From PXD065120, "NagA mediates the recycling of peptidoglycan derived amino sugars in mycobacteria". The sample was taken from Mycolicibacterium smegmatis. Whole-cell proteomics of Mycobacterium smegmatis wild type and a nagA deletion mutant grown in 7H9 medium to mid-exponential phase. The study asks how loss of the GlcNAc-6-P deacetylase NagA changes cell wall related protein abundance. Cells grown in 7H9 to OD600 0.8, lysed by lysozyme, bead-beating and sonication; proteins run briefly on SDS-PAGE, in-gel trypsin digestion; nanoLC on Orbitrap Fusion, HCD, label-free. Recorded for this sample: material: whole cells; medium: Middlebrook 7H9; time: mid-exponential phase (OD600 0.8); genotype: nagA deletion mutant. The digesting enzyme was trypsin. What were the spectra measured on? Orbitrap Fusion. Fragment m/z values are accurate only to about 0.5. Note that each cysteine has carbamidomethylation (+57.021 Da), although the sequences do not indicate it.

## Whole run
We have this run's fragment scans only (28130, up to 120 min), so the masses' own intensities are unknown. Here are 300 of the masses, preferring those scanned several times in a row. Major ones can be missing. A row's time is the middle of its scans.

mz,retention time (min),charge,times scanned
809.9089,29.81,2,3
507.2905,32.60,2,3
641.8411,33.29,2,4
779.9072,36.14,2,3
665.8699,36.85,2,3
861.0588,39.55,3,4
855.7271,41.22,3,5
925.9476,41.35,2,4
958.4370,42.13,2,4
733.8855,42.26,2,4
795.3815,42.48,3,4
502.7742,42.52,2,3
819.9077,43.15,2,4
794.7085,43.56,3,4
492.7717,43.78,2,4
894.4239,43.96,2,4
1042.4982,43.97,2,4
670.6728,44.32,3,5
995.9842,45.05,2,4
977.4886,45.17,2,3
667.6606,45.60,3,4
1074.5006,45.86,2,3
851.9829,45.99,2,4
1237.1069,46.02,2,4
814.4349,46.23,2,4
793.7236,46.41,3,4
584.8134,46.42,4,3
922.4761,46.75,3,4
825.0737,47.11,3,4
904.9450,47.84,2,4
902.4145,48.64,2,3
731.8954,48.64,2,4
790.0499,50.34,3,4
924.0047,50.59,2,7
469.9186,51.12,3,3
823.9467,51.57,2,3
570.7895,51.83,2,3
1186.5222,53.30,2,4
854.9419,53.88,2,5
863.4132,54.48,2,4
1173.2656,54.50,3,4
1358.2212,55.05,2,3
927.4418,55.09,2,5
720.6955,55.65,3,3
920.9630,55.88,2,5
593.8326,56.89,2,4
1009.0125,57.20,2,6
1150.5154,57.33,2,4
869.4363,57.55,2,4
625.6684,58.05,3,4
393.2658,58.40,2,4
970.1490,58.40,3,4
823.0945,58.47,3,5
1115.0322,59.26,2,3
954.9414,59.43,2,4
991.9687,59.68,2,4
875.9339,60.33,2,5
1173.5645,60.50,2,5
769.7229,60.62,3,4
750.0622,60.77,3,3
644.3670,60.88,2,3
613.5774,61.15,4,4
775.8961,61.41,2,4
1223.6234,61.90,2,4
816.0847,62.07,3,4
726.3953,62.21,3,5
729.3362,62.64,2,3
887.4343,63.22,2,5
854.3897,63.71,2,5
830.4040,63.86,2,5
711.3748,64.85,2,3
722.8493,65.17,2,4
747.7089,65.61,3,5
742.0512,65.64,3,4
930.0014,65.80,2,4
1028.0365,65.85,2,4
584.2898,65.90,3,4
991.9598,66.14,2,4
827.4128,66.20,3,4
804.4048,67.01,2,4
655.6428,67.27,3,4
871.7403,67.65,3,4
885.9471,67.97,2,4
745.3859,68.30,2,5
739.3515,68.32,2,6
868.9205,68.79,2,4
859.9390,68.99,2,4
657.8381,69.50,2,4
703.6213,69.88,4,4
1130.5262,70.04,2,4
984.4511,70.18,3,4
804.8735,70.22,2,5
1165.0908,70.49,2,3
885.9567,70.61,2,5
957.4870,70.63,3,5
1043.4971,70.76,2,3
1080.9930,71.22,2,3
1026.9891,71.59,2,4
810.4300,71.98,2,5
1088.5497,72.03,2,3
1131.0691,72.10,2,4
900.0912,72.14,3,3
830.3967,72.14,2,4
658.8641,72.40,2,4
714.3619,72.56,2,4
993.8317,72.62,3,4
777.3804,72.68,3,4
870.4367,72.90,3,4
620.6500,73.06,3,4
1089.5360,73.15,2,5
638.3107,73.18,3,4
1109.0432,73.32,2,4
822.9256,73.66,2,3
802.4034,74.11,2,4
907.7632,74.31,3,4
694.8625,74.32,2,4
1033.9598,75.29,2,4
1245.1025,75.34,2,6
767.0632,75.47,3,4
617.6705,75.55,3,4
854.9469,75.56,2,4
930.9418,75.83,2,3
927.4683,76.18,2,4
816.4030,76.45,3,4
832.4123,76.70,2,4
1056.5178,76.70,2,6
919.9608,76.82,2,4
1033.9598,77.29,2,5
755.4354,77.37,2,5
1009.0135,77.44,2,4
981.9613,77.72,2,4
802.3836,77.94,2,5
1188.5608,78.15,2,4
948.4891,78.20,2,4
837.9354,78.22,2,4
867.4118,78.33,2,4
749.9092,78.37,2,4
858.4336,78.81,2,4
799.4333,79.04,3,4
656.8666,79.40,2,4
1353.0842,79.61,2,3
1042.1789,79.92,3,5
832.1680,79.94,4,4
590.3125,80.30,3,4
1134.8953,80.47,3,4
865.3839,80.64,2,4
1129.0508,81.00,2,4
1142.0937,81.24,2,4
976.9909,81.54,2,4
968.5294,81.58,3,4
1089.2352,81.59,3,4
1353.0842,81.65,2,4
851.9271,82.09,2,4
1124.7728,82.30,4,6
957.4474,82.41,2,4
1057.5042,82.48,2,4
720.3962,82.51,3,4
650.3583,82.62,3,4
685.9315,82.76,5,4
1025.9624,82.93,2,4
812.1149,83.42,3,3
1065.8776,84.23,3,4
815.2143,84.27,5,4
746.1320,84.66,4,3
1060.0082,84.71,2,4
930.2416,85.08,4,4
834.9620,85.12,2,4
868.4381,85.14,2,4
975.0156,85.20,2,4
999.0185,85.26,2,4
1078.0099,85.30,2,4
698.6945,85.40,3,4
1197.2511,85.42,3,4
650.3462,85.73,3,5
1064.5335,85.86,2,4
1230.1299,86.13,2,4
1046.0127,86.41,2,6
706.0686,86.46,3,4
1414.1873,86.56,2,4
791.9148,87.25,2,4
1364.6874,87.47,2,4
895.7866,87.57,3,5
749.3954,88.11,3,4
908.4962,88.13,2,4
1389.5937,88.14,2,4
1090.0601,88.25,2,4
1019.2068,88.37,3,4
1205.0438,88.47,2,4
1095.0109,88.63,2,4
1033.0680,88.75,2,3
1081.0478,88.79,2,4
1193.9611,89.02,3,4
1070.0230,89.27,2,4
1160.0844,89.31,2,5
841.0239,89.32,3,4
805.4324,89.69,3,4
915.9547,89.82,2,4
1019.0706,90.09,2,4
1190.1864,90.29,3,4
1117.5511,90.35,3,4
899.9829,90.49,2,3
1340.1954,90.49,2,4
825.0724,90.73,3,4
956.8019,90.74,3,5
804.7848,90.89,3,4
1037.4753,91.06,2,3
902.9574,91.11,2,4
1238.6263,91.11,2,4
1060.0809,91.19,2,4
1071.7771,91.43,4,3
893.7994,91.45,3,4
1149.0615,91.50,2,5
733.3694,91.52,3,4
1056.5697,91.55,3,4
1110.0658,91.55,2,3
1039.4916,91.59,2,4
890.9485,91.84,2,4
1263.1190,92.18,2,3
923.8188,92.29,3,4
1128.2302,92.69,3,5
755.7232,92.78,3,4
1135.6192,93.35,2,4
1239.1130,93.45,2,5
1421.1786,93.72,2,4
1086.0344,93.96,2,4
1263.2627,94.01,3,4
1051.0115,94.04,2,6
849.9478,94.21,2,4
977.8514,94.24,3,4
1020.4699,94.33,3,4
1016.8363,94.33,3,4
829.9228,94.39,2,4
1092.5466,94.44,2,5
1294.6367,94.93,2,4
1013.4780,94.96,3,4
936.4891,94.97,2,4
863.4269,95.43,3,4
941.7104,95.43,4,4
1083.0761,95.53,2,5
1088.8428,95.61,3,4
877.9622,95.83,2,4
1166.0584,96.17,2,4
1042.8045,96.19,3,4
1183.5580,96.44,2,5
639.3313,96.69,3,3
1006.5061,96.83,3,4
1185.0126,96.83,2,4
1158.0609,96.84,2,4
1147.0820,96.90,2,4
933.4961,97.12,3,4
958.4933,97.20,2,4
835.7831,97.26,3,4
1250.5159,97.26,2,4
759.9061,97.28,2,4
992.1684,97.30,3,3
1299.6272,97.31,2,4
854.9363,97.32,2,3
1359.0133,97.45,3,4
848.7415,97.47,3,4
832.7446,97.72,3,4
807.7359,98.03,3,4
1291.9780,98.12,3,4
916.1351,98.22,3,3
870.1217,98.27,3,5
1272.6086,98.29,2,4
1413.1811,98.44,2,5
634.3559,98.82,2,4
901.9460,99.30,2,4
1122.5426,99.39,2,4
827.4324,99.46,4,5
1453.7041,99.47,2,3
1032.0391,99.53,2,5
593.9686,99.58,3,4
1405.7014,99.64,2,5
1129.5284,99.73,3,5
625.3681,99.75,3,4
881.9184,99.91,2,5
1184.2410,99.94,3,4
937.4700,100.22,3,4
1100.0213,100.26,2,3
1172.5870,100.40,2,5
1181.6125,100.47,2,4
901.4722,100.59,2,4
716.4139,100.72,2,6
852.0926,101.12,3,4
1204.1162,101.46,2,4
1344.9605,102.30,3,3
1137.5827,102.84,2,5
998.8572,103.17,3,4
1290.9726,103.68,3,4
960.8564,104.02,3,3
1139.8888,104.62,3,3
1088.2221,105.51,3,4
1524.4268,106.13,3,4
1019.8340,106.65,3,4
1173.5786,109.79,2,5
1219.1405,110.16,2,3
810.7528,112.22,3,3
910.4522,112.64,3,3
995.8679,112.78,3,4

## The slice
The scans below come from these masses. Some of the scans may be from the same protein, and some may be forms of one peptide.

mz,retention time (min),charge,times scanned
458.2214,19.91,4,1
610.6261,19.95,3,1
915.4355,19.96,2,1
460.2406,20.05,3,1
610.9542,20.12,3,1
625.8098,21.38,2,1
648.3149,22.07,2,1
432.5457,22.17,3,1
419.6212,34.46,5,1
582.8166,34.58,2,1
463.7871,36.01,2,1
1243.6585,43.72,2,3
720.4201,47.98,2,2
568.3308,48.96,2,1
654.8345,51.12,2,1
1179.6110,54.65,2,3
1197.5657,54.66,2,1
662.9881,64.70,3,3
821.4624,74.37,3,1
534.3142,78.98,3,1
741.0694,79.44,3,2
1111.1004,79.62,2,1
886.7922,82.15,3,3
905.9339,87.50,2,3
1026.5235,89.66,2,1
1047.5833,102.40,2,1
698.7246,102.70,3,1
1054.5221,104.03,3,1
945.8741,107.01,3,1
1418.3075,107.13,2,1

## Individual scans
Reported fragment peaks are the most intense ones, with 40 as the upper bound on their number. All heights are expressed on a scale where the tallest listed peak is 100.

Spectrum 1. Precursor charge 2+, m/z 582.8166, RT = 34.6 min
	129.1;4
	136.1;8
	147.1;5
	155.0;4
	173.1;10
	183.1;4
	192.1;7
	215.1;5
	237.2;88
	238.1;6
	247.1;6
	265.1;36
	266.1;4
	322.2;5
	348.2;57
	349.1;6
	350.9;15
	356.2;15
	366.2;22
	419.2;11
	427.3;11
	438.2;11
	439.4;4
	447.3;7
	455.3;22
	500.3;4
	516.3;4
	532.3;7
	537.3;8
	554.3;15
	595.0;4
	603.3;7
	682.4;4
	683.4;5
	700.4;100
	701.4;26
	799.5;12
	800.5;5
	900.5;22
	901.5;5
Best candidate: TYTVPSGNVVK
Confidence in the match: 99%
Protein: Transcription elongation factor GreA (greA, A0R2X1)
Identified fragments:
ion	m/z
y1-18	129.1
immonium Y	136.1
y1	147.1
a2	237.2
b2-18	247.1
b2	265.1
b3-18	348.2
y7(2+)	350.9
b3	366.2
b4-18	447.3
y5	516.3
y10(2+)	532.3
y6	603.3
y7-18	682.4
y7-17	683.4
y7	700.4
y7 M+1	701.4
y8	799.5
y8 M+1	800.5
y9	900.5

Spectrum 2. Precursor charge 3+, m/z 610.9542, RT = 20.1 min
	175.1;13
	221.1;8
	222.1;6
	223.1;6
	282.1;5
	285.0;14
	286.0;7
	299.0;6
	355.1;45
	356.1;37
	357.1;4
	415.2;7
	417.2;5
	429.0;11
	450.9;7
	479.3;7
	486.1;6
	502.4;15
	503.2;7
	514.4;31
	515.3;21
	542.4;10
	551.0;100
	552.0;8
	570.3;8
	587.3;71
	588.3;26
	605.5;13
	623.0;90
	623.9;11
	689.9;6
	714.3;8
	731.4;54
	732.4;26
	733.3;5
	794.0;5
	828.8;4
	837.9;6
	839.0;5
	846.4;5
Best candidate: REEGDLREN[Deamidated]GGYHAAR
Confidence in the match: 98%
Protein: Transcription elongation factor GreA (greA, A0R2X1)
Identified fragments:
ion	m/z
y1	175.1
b3	415.2
b7(2+)	429.0
y9-18(2+)	479.3
b9(2+)	551.0
b5	587.3
b5 M+1	588.3
y11(2+)	623.0
y7-17	714.3
y7	731.4
y7 M+1	732.4
y15(2+)	837.9
y8	846.4

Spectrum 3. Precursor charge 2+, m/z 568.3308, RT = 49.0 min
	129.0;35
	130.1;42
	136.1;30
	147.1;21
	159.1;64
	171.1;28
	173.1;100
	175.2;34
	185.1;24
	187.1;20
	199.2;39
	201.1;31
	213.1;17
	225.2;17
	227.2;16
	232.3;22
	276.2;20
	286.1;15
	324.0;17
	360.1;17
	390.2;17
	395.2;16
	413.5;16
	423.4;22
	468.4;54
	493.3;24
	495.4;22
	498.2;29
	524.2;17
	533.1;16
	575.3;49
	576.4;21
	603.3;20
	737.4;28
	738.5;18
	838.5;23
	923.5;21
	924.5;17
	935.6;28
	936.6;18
Best candidate: SIPTLMAFKK
Confidence in the match: 99%
Protein: Thioredoxin (trx, A0QX15)
Identified fragments:
ion	m/z
y1-18	129.0
y1-17	130.1
y1	147.1
a2	173.1
b2	201.1
y8(2+)	468.4
y4	493.3
y6	737.4
y6 M+1	738.5
y7	838.5
y8	935.6
y8 M+1	936.6

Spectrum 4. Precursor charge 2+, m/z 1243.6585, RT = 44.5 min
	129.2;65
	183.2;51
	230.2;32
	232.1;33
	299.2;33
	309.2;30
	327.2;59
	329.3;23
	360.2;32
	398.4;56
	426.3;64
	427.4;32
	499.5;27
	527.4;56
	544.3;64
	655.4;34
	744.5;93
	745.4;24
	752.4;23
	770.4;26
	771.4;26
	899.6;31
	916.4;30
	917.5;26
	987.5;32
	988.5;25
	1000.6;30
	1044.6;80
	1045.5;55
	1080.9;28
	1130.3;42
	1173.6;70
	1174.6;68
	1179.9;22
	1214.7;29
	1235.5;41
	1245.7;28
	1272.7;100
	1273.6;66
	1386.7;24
Best candidate: KVVVTKDETTIVEGAGDAEAIQGR
Confidence in the match: 99%
Protein: Chaperonin GroEL 2 (groEL2, A0QQU5)
Identified fragments:
ion	m/z
y2	232.1
a3	299.2
b3-18	309.2
b3	327.2
y3	360.2
a4	398.4
b4	426.3
a5	499.5
b5	527.4
y5	544.3
b6	655.4
y7	744.5
y7 M+1	745.4
b7-18	752.4
b7	770.4
b8	899.6
y9	916.4
y10	987.5
y10 M+1	988.5
b9	1000.6
y11	1044.6
y11 M+1	1045.5
y21(2+)	1080.9
y22(2+)	1130.3
y12	1173.6
y23(2+)	1179.9
b11	1214.7
y13	1272.7
y13 M+1	1273.6

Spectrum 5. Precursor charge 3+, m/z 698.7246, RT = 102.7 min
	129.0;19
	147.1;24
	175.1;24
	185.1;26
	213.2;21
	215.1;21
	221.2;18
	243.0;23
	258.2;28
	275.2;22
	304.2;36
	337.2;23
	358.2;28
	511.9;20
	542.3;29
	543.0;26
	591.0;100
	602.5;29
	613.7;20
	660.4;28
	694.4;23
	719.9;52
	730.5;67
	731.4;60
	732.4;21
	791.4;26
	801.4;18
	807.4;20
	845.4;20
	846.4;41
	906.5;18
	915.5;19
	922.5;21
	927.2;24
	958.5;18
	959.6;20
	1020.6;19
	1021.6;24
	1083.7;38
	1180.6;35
Best candidate: LVFNQAGALPPAALEDLVQK
Confidence in the match: 99%
Protein: Thioredoxin (trx, A0QX15)
Identified fragments:
ion	m/z
y1	147.1
a2	185.1
b2	213.2
y2-17	258.2
y2	275.2
b6(2+)	337.2
y10(2+)	542.3
y11(2+)	591.0
y5	602.5
b7	730.5
b8	801.4
y8	915.5
y10	1083.7
y11	1180.6

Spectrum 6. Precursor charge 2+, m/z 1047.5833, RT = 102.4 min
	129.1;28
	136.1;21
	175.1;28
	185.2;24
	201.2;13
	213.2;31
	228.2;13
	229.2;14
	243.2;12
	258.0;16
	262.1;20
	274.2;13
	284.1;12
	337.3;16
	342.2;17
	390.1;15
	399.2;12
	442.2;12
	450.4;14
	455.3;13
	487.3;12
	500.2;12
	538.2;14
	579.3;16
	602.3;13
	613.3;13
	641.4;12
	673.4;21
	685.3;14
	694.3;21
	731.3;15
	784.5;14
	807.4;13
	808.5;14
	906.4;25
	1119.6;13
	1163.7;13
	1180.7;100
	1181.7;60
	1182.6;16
Best candidate: LVFNQAGALPPAALEDLVQK
Confidence in the match: 90%
Protein: Thioredoxin (trx, A0QX15)
Identified fragments:
ion	m/z
y1-18	129.1
a2	185.2
b2	213.2
b3-18	342.2
y4	487.3
y5 or b5	602.3
b6	673.4
y6	731.3
b8-17	784.5
y11-17	1163.7
y11	1180.7
y11 M+1	1181.7

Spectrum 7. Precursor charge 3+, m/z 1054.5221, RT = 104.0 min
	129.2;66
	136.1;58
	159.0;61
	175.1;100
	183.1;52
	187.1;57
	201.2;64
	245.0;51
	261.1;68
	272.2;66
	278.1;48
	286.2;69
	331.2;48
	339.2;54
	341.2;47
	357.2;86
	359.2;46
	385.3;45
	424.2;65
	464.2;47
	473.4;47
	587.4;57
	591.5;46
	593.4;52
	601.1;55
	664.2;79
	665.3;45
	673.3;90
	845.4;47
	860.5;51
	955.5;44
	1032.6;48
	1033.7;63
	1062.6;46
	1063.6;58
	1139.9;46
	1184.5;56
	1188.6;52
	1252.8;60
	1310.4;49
Best candidate: EVETKEQIAATAGISAGDQSIGDLIAEAMDK
Confidence in the match: 90%
Protein: Chaperonin GroEL 2 (groEL2, A0QQU5)
Identified fragments:
ion	m/z
y1-18	129.2
a2	201.2
y4	464.2
b5	587.4
y5	593.4
b11(2+)	601.1
y6	664.2
y6 M+1	665.3
y10	1062.6

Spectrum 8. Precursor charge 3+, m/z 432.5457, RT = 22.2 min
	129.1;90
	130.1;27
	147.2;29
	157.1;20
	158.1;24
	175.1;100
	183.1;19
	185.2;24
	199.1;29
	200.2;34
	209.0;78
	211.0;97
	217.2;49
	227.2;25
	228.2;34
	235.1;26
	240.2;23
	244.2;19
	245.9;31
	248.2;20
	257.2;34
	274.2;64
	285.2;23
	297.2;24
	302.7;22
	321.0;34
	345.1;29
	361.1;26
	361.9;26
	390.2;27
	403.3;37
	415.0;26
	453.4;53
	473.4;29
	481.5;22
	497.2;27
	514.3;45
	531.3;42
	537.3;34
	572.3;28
Best candidate: AKDFTSDQEVR
Confidence in the match: 99%
Protein: Thiamine pyrophosphate enzyme-like TPP-binding protein (MSMEI_4527, I7GCM1)
Identified fragments:
ion	m/z
y1-17 or b3(2+)	158.1
y1	175.1
b2-17	183.1
b2	200.2
y2	274.2
y3	403.3
y4	531.3

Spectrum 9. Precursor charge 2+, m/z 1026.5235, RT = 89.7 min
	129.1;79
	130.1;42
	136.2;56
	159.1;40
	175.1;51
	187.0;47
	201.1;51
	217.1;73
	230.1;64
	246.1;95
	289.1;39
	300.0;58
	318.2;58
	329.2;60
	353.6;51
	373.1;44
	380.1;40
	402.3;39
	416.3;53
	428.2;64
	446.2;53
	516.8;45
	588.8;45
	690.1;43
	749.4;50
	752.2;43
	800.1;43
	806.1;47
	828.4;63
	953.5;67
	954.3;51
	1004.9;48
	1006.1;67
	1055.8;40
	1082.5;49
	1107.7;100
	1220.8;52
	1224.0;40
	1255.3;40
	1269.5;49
Best candidate: TDTQVTWLTQEAFDRLK
Confidence in the match: 99%
Protein: Transcription elongation factor GreA (greA, A0R2X1)
Identified fragments:
ion	m/z
y1-18	129.1
immonium W	159.1
b2	217.1
b3	318.2
y3	416.3
b4-18	428.2
b4	446.2
y6	749.4
y9	1107.7
y10	1220.8

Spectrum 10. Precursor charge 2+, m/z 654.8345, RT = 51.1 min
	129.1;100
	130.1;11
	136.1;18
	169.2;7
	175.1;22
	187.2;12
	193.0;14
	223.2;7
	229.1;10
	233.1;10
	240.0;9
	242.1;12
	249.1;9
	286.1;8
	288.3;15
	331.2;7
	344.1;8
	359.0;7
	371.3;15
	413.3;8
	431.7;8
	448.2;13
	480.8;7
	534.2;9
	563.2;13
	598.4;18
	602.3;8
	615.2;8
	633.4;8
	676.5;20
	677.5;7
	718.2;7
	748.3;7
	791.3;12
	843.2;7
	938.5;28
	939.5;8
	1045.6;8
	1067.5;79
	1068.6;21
Best candidate: IKEFDIDAAMR
Confidence in the match: 99%
Protein: Thioredoxin (trx, A0QX15)
Identified fragments:
ion	m/z
y1	175.1
b2	242.1
y2-18	288.3
b3	371.3
y4	448.2
y9(2+)	534.2
y5	563.2
y10(2+)	598.4
b5-18	615.2
b5	633.4
y6	676.5
y6 M+1	677.5
y7	791.3
y8	938.5
y8 M+1	939.5
y9	1067.5
y9 M+1	1068.6

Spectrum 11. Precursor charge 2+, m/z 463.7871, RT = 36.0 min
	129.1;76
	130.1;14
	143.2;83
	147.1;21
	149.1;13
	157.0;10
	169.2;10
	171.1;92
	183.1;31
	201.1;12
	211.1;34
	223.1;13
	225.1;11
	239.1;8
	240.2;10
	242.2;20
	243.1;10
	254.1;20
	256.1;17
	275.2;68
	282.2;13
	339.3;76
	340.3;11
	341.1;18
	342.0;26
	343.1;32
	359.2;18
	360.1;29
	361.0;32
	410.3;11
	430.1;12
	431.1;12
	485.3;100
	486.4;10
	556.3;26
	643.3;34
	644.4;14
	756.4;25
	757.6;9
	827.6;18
Best candidate: VALSAPLKQ
Confidence in the match: 99%
Protein: Chaperonin GroEL 2 (groEL2, A0QQU5)
Identified fragments:
ion	m/z
y1-18	129.1
a2	143.2
y1	147.1
b2	171.1
y2	275.2
y4	485.3
y4 M+1	486.4
y5	556.3
y6	643.3
y6 M+1	644.4
y7	756.4
y7 M+1	757.6
y8	827.6

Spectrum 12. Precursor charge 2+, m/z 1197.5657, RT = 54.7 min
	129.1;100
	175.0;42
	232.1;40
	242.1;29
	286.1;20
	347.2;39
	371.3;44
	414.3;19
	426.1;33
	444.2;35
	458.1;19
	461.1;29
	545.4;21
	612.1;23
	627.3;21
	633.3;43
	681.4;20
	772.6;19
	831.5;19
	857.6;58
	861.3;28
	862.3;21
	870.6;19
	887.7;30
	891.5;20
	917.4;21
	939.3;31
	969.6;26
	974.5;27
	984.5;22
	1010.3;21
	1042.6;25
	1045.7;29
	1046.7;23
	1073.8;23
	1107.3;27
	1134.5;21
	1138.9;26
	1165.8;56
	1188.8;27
Against scan 10, this peptide measures about 1085.46 Da heavier. The peaks in common include that scan's b2, b3 and b5.
Best candidate: IKEFDIDAAM[Oxidation]REQAAQGGAEEV
Confidence in the match: 90%
Protein: Thioredoxin (trx, A0QX15)
Identified fragments:
ion	m/z
b2	242.1
b3	371.3
b5	633.3
y9	831.5
b7	861.3
b16(2+)	917.4
y18(2+)	939.3
b18(2+)	974.5
precursor-18(2+)	1188.8

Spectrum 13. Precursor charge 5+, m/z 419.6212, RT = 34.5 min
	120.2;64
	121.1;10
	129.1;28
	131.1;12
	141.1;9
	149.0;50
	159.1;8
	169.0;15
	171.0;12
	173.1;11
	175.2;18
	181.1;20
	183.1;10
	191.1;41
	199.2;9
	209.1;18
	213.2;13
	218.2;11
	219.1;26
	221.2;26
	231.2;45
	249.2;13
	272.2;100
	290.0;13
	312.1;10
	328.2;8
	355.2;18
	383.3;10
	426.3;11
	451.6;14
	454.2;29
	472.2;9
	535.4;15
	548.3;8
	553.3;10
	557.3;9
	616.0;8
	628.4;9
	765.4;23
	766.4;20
Best candidate: AFAPTFAASAEKHPDVVHAK
Confidence in the match: 90%
Protein: Thioredoxin (trx, A0QX15)
Identified fragments:
ion	m/z
immonium F	120.2
a2	191.1
y2	218.2
b2	219.1
b3-18	272.2
b3	290.0
y3	355.2
y7(2+)	383.3
y4	454.2
y5	553.3
y11(2+)	616.0
y7	765.4

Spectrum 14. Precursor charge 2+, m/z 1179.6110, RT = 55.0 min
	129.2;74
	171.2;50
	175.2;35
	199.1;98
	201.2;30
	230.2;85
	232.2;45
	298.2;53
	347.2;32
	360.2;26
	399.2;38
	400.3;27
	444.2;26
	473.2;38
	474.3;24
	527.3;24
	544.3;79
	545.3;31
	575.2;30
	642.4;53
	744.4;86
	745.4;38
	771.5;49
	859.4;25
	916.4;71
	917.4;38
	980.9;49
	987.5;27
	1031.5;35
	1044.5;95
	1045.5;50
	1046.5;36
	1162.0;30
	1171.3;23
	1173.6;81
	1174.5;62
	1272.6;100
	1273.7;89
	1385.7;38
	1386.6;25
Compared with scan 4, the neutral mass is about 128.09 Da lighter. Shared peaks include that scan's y3, y5, y7, y9, y10, y11, y12 and y13. Shifted by that mass: scan 4's b3 to 199.1 (b2 here), b4 to 298.2 (b3 here), b5 to 399.2 (b4 here), b7 to 642.4 (b6 here), b8 to 771.5 (b7 here).
Best candidate: VVVTKDETTIVEGAGDAEAIQGR
Confidence in the match: 99%
Protein: Chaperonin GroEL 2 (groEL2, A0QQU5)
Identified fragments:
ion	m/z
a2	171.2
y1	175.2
b2	199.1
y2	232.2
b3	298.2
y3	360.2
b4	399.2
y4	473.2
b5 or y5-17	527.3
y5	544.3
y5 M+1	545.3
b6	642.4
y7	744.4
y7 M+1	745.4
b7	771.5
y8	859.4
y9	916.4
y9 M+1	917.4
y10	987.5
y20(2+)	1031.5
y11	1044.5
y11 M+1	1045.5
y12	1173.6
y12 M+1	1174.5
y13	1272.6
y13 M+1	1273.7
y14	1385.7
y14 M+1	1386.6

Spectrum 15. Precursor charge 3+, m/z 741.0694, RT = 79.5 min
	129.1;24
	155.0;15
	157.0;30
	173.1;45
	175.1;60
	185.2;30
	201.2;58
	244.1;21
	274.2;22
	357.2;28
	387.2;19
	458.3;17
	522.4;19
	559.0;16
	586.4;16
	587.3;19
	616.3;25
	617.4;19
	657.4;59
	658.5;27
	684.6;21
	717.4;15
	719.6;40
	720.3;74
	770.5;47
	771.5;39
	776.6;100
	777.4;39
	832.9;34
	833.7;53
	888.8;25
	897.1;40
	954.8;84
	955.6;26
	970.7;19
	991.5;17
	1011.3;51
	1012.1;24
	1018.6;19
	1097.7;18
Best candidate: AELDQLIANRPVIAAEINDR
Confidence in the match: 99%
Protein: Transcription elongation factor GreA (greA, A0R2X1)
Identified fragments:
ion	m/z
y1-18	157.0
a2	173.1
y1	175.1
b2	201.2
y3-17	387.2
y12(2+)	684.6
y6 or b13(2+)	717.4
y13(2+)	720.3
y14(2+)	776.6
y15(2+)	832.9
y16(2+)	897.1
y17(2+)	954.8
y18(2+)	1011.3
y10	1097.7

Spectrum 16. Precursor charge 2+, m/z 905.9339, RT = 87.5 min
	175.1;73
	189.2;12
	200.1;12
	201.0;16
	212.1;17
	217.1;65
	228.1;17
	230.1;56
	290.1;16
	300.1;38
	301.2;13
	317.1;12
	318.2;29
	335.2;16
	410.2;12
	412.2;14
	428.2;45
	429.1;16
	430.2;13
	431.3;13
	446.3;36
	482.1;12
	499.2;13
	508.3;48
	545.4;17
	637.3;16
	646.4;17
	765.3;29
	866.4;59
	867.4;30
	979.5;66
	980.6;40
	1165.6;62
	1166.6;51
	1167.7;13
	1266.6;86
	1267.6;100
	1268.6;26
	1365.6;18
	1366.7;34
Compared with scan 9, the neutral mass is about 241.18 Da lighter. The peaks in common include scan 9's b2, b3 and b4. Shifted by that mass: that scan's y3 to 175.1 (y1 here), y6 to 508.3 (y4 here), y9 to 866.4 (y7 here), y10 to 979.5 (y8 here).
Best candidate: TDTQVTWLTQEAFDR
Confidence in the match: 99%
Protein: Transcription elongation factor GreA (greA, A0R2X1)
Identified fragments:
ion	m/z
y1	175.1
a2	189.2
b2-17	200.1
b2	217.1
y2 or a3	290.1
b3-18	300.1
b3	318.2
b4-18	428.2
b4	446.3
y4	508.3
b5	545.4
y5	637.3
b6	646.4
y6	765.3
y7	866.4
y7 M+1	867.4
y8	979.5
y8 M+1	980.6
y9	1165.6
y9 M+1	1166.6
y10	1266.6
y11	1365.6

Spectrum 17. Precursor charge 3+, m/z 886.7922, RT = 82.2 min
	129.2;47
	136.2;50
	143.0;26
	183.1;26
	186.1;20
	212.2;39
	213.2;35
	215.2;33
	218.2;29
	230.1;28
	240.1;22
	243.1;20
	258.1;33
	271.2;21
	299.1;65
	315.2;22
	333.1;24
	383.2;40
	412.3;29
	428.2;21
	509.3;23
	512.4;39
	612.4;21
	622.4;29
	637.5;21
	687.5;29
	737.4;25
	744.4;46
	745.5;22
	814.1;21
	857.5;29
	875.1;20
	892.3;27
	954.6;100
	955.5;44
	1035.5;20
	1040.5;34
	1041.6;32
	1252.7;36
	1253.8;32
Best candidate: QEGISDGKLEVYSPNSPLGGALLDAK
Confidence in the match: 90%
Protein: Transcription elongation factor GreA (greA, A0R2X1)
Identified fragments:
ion	m/z
y1-18	129.2
immonium Y	136.2
y2	218.2
a2	230.1
b2-18	240.1
b2	258.1
b3 or y3-18	315.2
y3	333.1
b4	428.2
y6-18	612.4
y7	687.5
y8	744.4
y8 M+1	745.5
y9	857.5
b17-18(2+)	892.3
y10	954.6
y10 M+1	955.5
b10-17	1040.5
y11	1041.6
y13	1252.7
y13 M+1	1253.8

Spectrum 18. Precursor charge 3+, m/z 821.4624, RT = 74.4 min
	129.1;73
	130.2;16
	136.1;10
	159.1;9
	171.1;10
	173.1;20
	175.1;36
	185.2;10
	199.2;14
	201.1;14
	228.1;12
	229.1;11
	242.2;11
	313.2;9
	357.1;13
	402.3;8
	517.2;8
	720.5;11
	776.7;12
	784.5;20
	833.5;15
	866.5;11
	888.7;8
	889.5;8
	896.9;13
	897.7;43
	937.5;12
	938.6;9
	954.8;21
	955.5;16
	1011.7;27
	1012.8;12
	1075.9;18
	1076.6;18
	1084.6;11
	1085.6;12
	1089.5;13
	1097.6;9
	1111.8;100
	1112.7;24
Against scan 15, the neutral mass is about 241.18 Da heavier. The peaks in common include that scan's y1, y10, y14(2+), y16(2+) and y17(2+).
Best candidate: LKAELDQLIANRPVIAAEINDR
Confidence in the match: 90%
Protein: Transcription elongation factor GreA (greA, A0R2X1)
Identified fragments:
ion	m/z
y1	175.1
b2	242.2
b3	313.2
y4	517.2
y14(2+)	776.7
y16(2+)	896.9
y17(2+)	954.8
y19(2+)	1075.9
y10	1097.6

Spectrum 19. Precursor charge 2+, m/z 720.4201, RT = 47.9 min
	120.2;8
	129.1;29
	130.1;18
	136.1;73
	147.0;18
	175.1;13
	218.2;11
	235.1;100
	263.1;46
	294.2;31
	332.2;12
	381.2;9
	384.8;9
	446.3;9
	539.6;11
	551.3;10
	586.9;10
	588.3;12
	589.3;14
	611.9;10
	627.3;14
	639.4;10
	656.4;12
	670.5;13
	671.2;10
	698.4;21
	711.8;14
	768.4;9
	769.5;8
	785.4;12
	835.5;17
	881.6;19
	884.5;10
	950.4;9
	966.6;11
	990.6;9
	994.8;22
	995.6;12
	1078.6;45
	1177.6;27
Best candidate: IRQLQELLNNAK
Confidence in the match: 99%
Protein: Transcription elongation factor GreA (greA, A0R2X1)
Identified fragments:
ion	m/z
y1-18	129.1
y1	147.0
y2	218.2
y3	332.2
b3-17	381.2
b6(2+)	384.8
y4	446.3
b5	639.4
precursor-18(2+)	711.8
b6	768.4
b7	881.6
b8	994.8
b8 M+1	995.6

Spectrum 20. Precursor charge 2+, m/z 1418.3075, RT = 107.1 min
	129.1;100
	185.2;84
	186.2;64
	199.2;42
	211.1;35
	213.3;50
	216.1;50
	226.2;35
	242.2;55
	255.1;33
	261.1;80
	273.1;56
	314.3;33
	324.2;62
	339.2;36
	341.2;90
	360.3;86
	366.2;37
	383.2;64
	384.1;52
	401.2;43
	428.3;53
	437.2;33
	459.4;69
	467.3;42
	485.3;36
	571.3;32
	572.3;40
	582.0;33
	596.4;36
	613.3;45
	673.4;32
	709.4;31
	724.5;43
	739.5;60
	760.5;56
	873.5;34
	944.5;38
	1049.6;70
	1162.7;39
Best candidate: VIQSGKPLLIIAEDVEGEALSTLVVNK
Confidence in the match: 99%
Protein: Chaperonin GroEL 2 (groEL2, A0QQU5)
Identified fragments:
ion	m/z
a2	185.2
b2	213.3
y2	261.1
b3-17	324.2
b3	341.2
y3	360.3
b4	428.3
y4	459.4
b5	485.3
y5	572.3
b6	613.3
y6	673.4
y7	760.5
y8	873.5
y9	944.5
b10	1049.6
b11	1162.7

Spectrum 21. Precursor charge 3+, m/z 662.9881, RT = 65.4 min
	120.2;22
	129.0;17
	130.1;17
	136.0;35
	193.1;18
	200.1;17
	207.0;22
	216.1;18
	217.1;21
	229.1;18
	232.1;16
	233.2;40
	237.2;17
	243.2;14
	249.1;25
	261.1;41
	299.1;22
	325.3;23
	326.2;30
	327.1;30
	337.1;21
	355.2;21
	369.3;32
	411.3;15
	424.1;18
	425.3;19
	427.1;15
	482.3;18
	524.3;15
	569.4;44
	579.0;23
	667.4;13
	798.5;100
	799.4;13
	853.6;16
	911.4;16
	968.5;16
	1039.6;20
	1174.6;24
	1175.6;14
Best candidate: FPYYLETYGFHSIHGR
Confidence in the match: 90%
Protein: Thiamine pyrophosphate enzyme-like TPP-binding protein (MSMEI_4527, I7GCM1)
Identified fragments:
ion	m/z
immonium F	120.2
immonium Y	136.0
a2	217.1
y2	232.1
y3	369.3
y4	482.3
y5	569.4
y10-18(2+)	579.0
y7	853.6
y10	1174.6
y10 M+1	1175.6

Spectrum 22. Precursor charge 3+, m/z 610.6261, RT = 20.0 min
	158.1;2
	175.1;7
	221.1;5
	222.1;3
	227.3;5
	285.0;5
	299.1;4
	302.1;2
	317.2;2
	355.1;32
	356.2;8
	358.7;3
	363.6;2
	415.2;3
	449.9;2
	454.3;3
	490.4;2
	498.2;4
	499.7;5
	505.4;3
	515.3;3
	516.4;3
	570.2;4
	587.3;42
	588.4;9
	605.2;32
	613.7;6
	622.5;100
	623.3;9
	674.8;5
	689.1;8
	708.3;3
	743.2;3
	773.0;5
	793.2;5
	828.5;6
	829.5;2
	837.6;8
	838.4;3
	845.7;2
Compared with scan 2, this peptide measures about 0.98 Da lighter. Recurring here: that scan's b3, b5, y1, y11(2+) and y15(2+).
Best candidate: REEGDLRENGGYHAAR
Confidence in the match: 99%
Protein: Transcription elongation factor GreA (greA, A0R2X1)
Identified fragments:
ion	m/z
y1-17	158.1
y1	175.1
y3	317.2
b3	415.2
b5	587.3
b5 M+1	588.4
y11(2+)	622.5
b12(2+)	689.1
y13(2+)	708.3
y14(2+)	773.0
y15(2+)	837.6

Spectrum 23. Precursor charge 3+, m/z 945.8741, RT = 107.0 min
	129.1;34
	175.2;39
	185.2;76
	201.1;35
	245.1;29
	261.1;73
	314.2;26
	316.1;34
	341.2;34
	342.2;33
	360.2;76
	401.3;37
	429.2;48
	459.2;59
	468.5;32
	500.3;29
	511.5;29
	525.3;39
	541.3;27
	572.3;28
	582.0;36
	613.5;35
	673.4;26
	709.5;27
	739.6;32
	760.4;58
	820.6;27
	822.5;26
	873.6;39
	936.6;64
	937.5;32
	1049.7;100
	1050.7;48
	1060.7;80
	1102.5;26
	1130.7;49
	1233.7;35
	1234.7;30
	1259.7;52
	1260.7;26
Same neutral mass as scan 20, at another charge and at about the same time. The peaks in common include that scan's b10, y2, y3, y4, y5, y6, y7 and y8.
Best candidate: VIQSGKPLLIIAEDVEGEALSTLVVNK
Confidence in the match: 99%
Protein: Chaperonin GroEL 2 (groEL2, A0QQU5)
Identified fragments:
ion	m/z
y1-18	129.1
a2	185.2
y2	261.1
b3	341.2
y3	360.2
y4	459.2
b10(2+)	525.3
y5	572.3
b11(2+)	582.0
y6	673.4
b14(2+)	739.6
y7	760.4
y8	873.6
b9	936.6
b9 M+1	937.5
b10	1049.7
b10 M+1	1050.7
y11	1130.7
b12	1233.7
b12 M+1	1234.7
y12	1259.7
y12 M+1	1260.7

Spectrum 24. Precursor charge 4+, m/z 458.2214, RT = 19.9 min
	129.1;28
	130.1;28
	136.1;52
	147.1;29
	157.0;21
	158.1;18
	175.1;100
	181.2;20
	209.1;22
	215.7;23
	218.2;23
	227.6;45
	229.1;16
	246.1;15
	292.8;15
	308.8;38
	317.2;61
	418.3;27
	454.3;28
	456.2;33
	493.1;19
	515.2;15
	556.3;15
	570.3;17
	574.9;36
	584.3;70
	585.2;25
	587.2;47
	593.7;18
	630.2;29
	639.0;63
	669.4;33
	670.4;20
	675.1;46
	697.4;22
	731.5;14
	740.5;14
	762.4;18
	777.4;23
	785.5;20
The same neutral mass as scan 22, in a different charge state and at about the same time. The peaks in common include that scan's b5, y1 and y3.
Best candidate: REEGDLRENGGYHAAR
Confidence in the match: 99%
Protein: Transcription elongation factor GreA (greA, A0R2X1)
Identified fragments:
ion	m/z
a1	129.1
immonium Y	136.1
y1-18	157.0
y1	175.1
y2-17	229.1
y2	246.1
y3	317.2
y4	454.3
b8(2+)	493.1
b5	587.2
y7	731.5

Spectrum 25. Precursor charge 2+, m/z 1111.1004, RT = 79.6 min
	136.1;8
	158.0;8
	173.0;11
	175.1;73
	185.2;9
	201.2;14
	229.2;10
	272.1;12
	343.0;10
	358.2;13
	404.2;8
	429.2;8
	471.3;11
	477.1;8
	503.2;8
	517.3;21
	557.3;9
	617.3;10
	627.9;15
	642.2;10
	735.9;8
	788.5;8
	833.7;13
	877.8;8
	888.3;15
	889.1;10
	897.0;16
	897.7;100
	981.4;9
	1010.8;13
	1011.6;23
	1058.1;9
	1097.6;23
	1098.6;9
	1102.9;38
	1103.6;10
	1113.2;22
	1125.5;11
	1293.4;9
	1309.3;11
The same neutral mass as scan 15, at another charge and at about the same time. Recurring here: that scan's b2, y1, y10 and y16(2+).
Best candidate: AELDQLIANRPVIAAEINDR
Confidence in the match: 90%
Protein: Transcription elongation factor GreA (greA, A0R2X1)
Identified fragments:
ion	m/z
y1-17	158.0
a2	173.0
y1	175.1
b2	201.2
y2-18	272.1
y3	404.2
b4	429.2
y4	517.3
b5	557.3
a6	642.2
y7	788.5
y16(2+)	897.0
y10	1097.6
y10 M+1	1098.6
precursor-17(2+)	1102.9

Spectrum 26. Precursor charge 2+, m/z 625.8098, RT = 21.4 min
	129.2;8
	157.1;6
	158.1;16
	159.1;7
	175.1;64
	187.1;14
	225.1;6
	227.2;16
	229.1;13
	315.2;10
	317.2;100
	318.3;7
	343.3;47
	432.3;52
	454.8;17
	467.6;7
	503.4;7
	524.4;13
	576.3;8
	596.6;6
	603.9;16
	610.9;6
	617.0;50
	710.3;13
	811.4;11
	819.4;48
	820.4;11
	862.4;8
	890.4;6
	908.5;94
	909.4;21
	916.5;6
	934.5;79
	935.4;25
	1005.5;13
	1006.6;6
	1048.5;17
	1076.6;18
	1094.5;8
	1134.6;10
Best candidate: VSRPTYDDAAR
Confidence in the match: 99%
Protein: Thiamine pyrophosphate enzyme-like TPP-binding protein (MSMEI_4527, I7GCM1)
Identified fragments:
ion	m/z
y1-18	157.1
y1-17	158.1
y1	175.1
b2	187.1
y2-17	229.1
a3	315.2
y3	317.2
b3	343.3
y4	432.3
y8(2+)	454.8
b9(2+)	503.4
b5-17	524.4
y10(2+)	576.3
precursor-18(2+)	617.0
y6	710.3
y7	811.4
b7	819.4
b7 M+1	820.4
y8-18	890.4
y8	908.5
y8 M+1	909.4
b8-18	916.5
b8	934.5
b8 M+1	935.4
b9	1005.5
b9 M+1	1006.6
a10	1048.5
b10	1076.6
y10-17	1134.6

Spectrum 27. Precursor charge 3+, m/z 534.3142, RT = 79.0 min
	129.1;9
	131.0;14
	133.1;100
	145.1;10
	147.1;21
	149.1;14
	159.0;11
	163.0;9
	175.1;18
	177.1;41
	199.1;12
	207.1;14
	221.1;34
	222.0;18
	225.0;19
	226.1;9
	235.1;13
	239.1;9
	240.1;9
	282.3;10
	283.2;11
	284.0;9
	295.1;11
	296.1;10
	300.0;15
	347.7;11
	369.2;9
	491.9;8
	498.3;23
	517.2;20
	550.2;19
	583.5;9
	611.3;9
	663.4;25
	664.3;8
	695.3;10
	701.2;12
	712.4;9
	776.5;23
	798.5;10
Best candidate: RNINITILLFNNR
Confidence in the match: 99%
Protein: Thiamine pyrophosphate enzyme-like TPP-binding protein (MSMEI_4527, I7GCM1)
Identified fragments:
ion	m/z
y2(2+)	145.1
y1	175.1
b6-18(2+)	347.7
b4	498.3
y4	550.2
b5	611.3
y5	663.4
y5 M+1	664.3
b6	712.4
y6	776.5

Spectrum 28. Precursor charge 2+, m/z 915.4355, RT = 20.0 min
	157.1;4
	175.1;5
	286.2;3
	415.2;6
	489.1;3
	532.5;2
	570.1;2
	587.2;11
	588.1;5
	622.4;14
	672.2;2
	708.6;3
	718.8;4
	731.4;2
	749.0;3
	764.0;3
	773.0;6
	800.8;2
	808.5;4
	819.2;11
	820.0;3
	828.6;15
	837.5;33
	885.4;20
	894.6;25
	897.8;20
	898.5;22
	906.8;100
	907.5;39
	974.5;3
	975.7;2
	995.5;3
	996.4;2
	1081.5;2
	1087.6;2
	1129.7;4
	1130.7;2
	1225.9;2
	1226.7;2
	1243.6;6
Same neutral mass as scan 22, at another charge and at about the same time. Shared peaks include scan 22's b3, b5, y1, y11(2+), y13(2+), y14(2+) and y15(2+).
Best candidate: REEGDLRENGGYHAAR
Confidence in the match: 99%
Protein: Transcription elongation factor GreA (greA, A0R2X1)
Identified fragments:
ion	m/z
y1-18	157.1
y1	175.1
b2	286.2
b3	415.2
b5	587.2
b5 M+1	588.1
y11(2+)	622.4
y13(2+)	708.6
y7	731.4
y14-18(2+)	764.0
y14(2+)	773.0
b15(2+) or y15-18(2+)	828.6
y15(2+)	837.5
precursor-18(2+)	906.8
y9	974.5
y9 M+1	975.7
b9-18	1081.5
y11	1243.6

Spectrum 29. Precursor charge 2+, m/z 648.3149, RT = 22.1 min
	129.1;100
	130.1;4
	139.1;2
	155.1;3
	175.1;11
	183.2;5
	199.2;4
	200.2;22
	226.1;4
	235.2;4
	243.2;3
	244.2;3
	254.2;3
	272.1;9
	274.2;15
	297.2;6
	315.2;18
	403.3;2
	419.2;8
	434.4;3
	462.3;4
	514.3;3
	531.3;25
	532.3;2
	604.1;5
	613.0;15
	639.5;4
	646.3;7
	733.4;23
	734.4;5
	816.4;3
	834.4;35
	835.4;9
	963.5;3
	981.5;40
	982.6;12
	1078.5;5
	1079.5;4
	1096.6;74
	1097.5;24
Same neutral mass as scan 8, in a different charge state and at about the same time. The peaks in common include scan 8's b2, y1, y2, y3 and y4.
Best candidate: AKDFTSDQEVR
Confidence in the match: 99%
Protein: Thiamine pyrophosphate enzyme-like TPP-binding protein (MSMEI_4527, I7GCM1)
Identified fragments:
ion	m/z
y1	175.1
b2-17	183.2
b2	200.2
y2	274.2
b3-18	297.2
b3	315.2
y3	403.3
a4	434.4
b4	462.3
y4-17	514.3
y4	531.3
y4 M+1	532.3
y10(2+)	613.0
precursor-18(2+)	639.5
y5	646.3
y6	733.4
y6 M+1	734.4
y7-18	816.4
y7	834.4
y7 M+1	835.4
y8-18	963.5
y8	981.5
y8 M+1	982.6
y9-18	1078.5
y9	1096.6
y9 M+1	1097.5

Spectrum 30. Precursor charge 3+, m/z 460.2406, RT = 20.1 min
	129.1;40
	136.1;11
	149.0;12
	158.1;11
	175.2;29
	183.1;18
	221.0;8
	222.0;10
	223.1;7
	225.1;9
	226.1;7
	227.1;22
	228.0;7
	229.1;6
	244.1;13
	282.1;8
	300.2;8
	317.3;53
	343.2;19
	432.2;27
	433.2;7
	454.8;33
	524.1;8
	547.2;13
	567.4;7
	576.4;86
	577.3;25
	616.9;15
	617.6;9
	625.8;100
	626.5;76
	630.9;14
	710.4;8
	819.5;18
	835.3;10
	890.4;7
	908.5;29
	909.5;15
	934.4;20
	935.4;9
Compared with scan 26, this peptide measures about 128.09 Da heavier. Recurring here: that scan's y1, y3, y4, y6, y8, y8(2+) and y10(2+).
Best candidate: KVSRPTYDDAAR
Confidence in the match: 99%
Protein: Thiamine pyrophosphate enzyme-like TPP-binding protein (MSMEI_4527, I7GCM1)
Identified fragments:
ion	m/z
immonium Y	136.1
y1-17 or b3(2+)	158.1
y1	175.2
y3-17	300.2
y3	317.3
y4	432.2
y4 M+1	433.2
y8(2+)	454.8
y5	547.2
y10(2+)	576.4
y11-18(2+)	616.9
y11(2+)	625.8
y6	710.4
y8-18	890.4
y8	908.5
y8 M+1	909.5

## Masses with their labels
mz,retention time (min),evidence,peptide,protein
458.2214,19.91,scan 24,REEGDLRENGGYHAAR,greA
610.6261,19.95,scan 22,REEGDLRENGGYHAAR,greA
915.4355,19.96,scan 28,REEGDLRENGGYHAAR,greA
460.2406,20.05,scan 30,KVSRPTYDDAAR,Thiamine pyrophosphate enzyme-like TPP-binding protein (I7GCM1)
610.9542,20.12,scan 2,REEGDLREN[Deamidated]GGYHAAR,greA
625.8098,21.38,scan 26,VSRPTYDDAAR,Thiamine pyrophosphate enzyme-like TPP-binding protein (I7GCM1)
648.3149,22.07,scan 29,AKDFTSDQEVR,Thiamine pyrophosphate enzyme-like TPP-binding protein (I7GCM1)
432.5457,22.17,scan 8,AKDFTSDQEVR,Thiamine pyrophosphate enzyme-like TPP-binding protein (I7GCM1)
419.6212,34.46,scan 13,AFAPTFAASAEKHPDVVHAK,trx
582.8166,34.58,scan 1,TYTVPSGNVVK,greA
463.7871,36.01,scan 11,VALSAPLKQ,groEL2
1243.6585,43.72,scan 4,KVVVTKDETTIVEGAGDAEAIQGR,groEL2
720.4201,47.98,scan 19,IRQLQELLNNAK,greA
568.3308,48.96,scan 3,SIPTLMAFKK,trx
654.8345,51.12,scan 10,IKEFDIDAAMR,trx
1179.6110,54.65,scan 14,VVVTKDETTIVEGAGDAEAIQGR,groEL2
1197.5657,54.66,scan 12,IKEFDIDAAM[Oxidation]REQAAQGGAEEV,trx
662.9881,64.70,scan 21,FPYYLETYGFHSIHGR,Thiamine pyrophosphate enzyme-like TPP-binding protein (I7GCM1)
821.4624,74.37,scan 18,LKAELDQLIANRPVIAAEINDR,greA
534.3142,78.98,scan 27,RNINITILLFNNR,Thiamine pyrophosphate enzyme-like TPP-binding protein (I7GCM1)
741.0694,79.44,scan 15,AELDQLIANRPVIAAEINDR,greA
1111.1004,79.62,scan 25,AELDQLIANRPVIAAEINDR,greA
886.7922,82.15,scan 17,QEGISDGKLEVYSPNSPLGGALLDAK,greA
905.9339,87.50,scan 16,TDTQVTWLTQEAFDR,greA
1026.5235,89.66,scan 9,TDTQVTWLTQEAFDRLK,greA
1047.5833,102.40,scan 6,LVFNQAGALPPAALEDLVQK,trx
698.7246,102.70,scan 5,LVFNQAGALPPAALEDLVQK,trx
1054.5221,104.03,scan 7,EVETKEQIAATAGISAGDQSIGDLIAEAMDK,groEL2
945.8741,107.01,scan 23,VIQSGKPLLIIAEDVEGEALSTLVVNK,groEL2
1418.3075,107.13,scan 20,VIQSGKPLLIIAEDVEGEALSTLVVNK,groEL2

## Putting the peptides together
- Scans 1, 2, 9, 15, 16, 17, 18, 19, 22, 24, 25 and 28: 8 peptides of Transcription elongation factor GreA (greA, A0R2X1). These scans cover residues 2-54, 64-75, 112-137 and 143-153 of its 164 residues.
- Scans 3, 5, 6, 10, 12 and 13: 5 peptides of Thioredoxin (trx, A0QX15). These scans cover residues 35-54, 71-80 and 83-124 of its 124 residues.
- Scans 4, 7, 11, 14, 20 and 23: 5 peptides of Chaperonin GroEL 2 (groEL2, A0QQU5). These scans cover residues 136-166, 238-264, 320-343 and 442-450 of its 541 residues.
- Scans 8, 21, 26, 27, 29 and 30: 5 peptides of Thiamine pyrophosphate enzyme-like TPP-binding protein (MSMEI_4527, I7GCM1). These scans cover residues 31-41, 81-96, 136-148 and 319-330 of its 360 residues.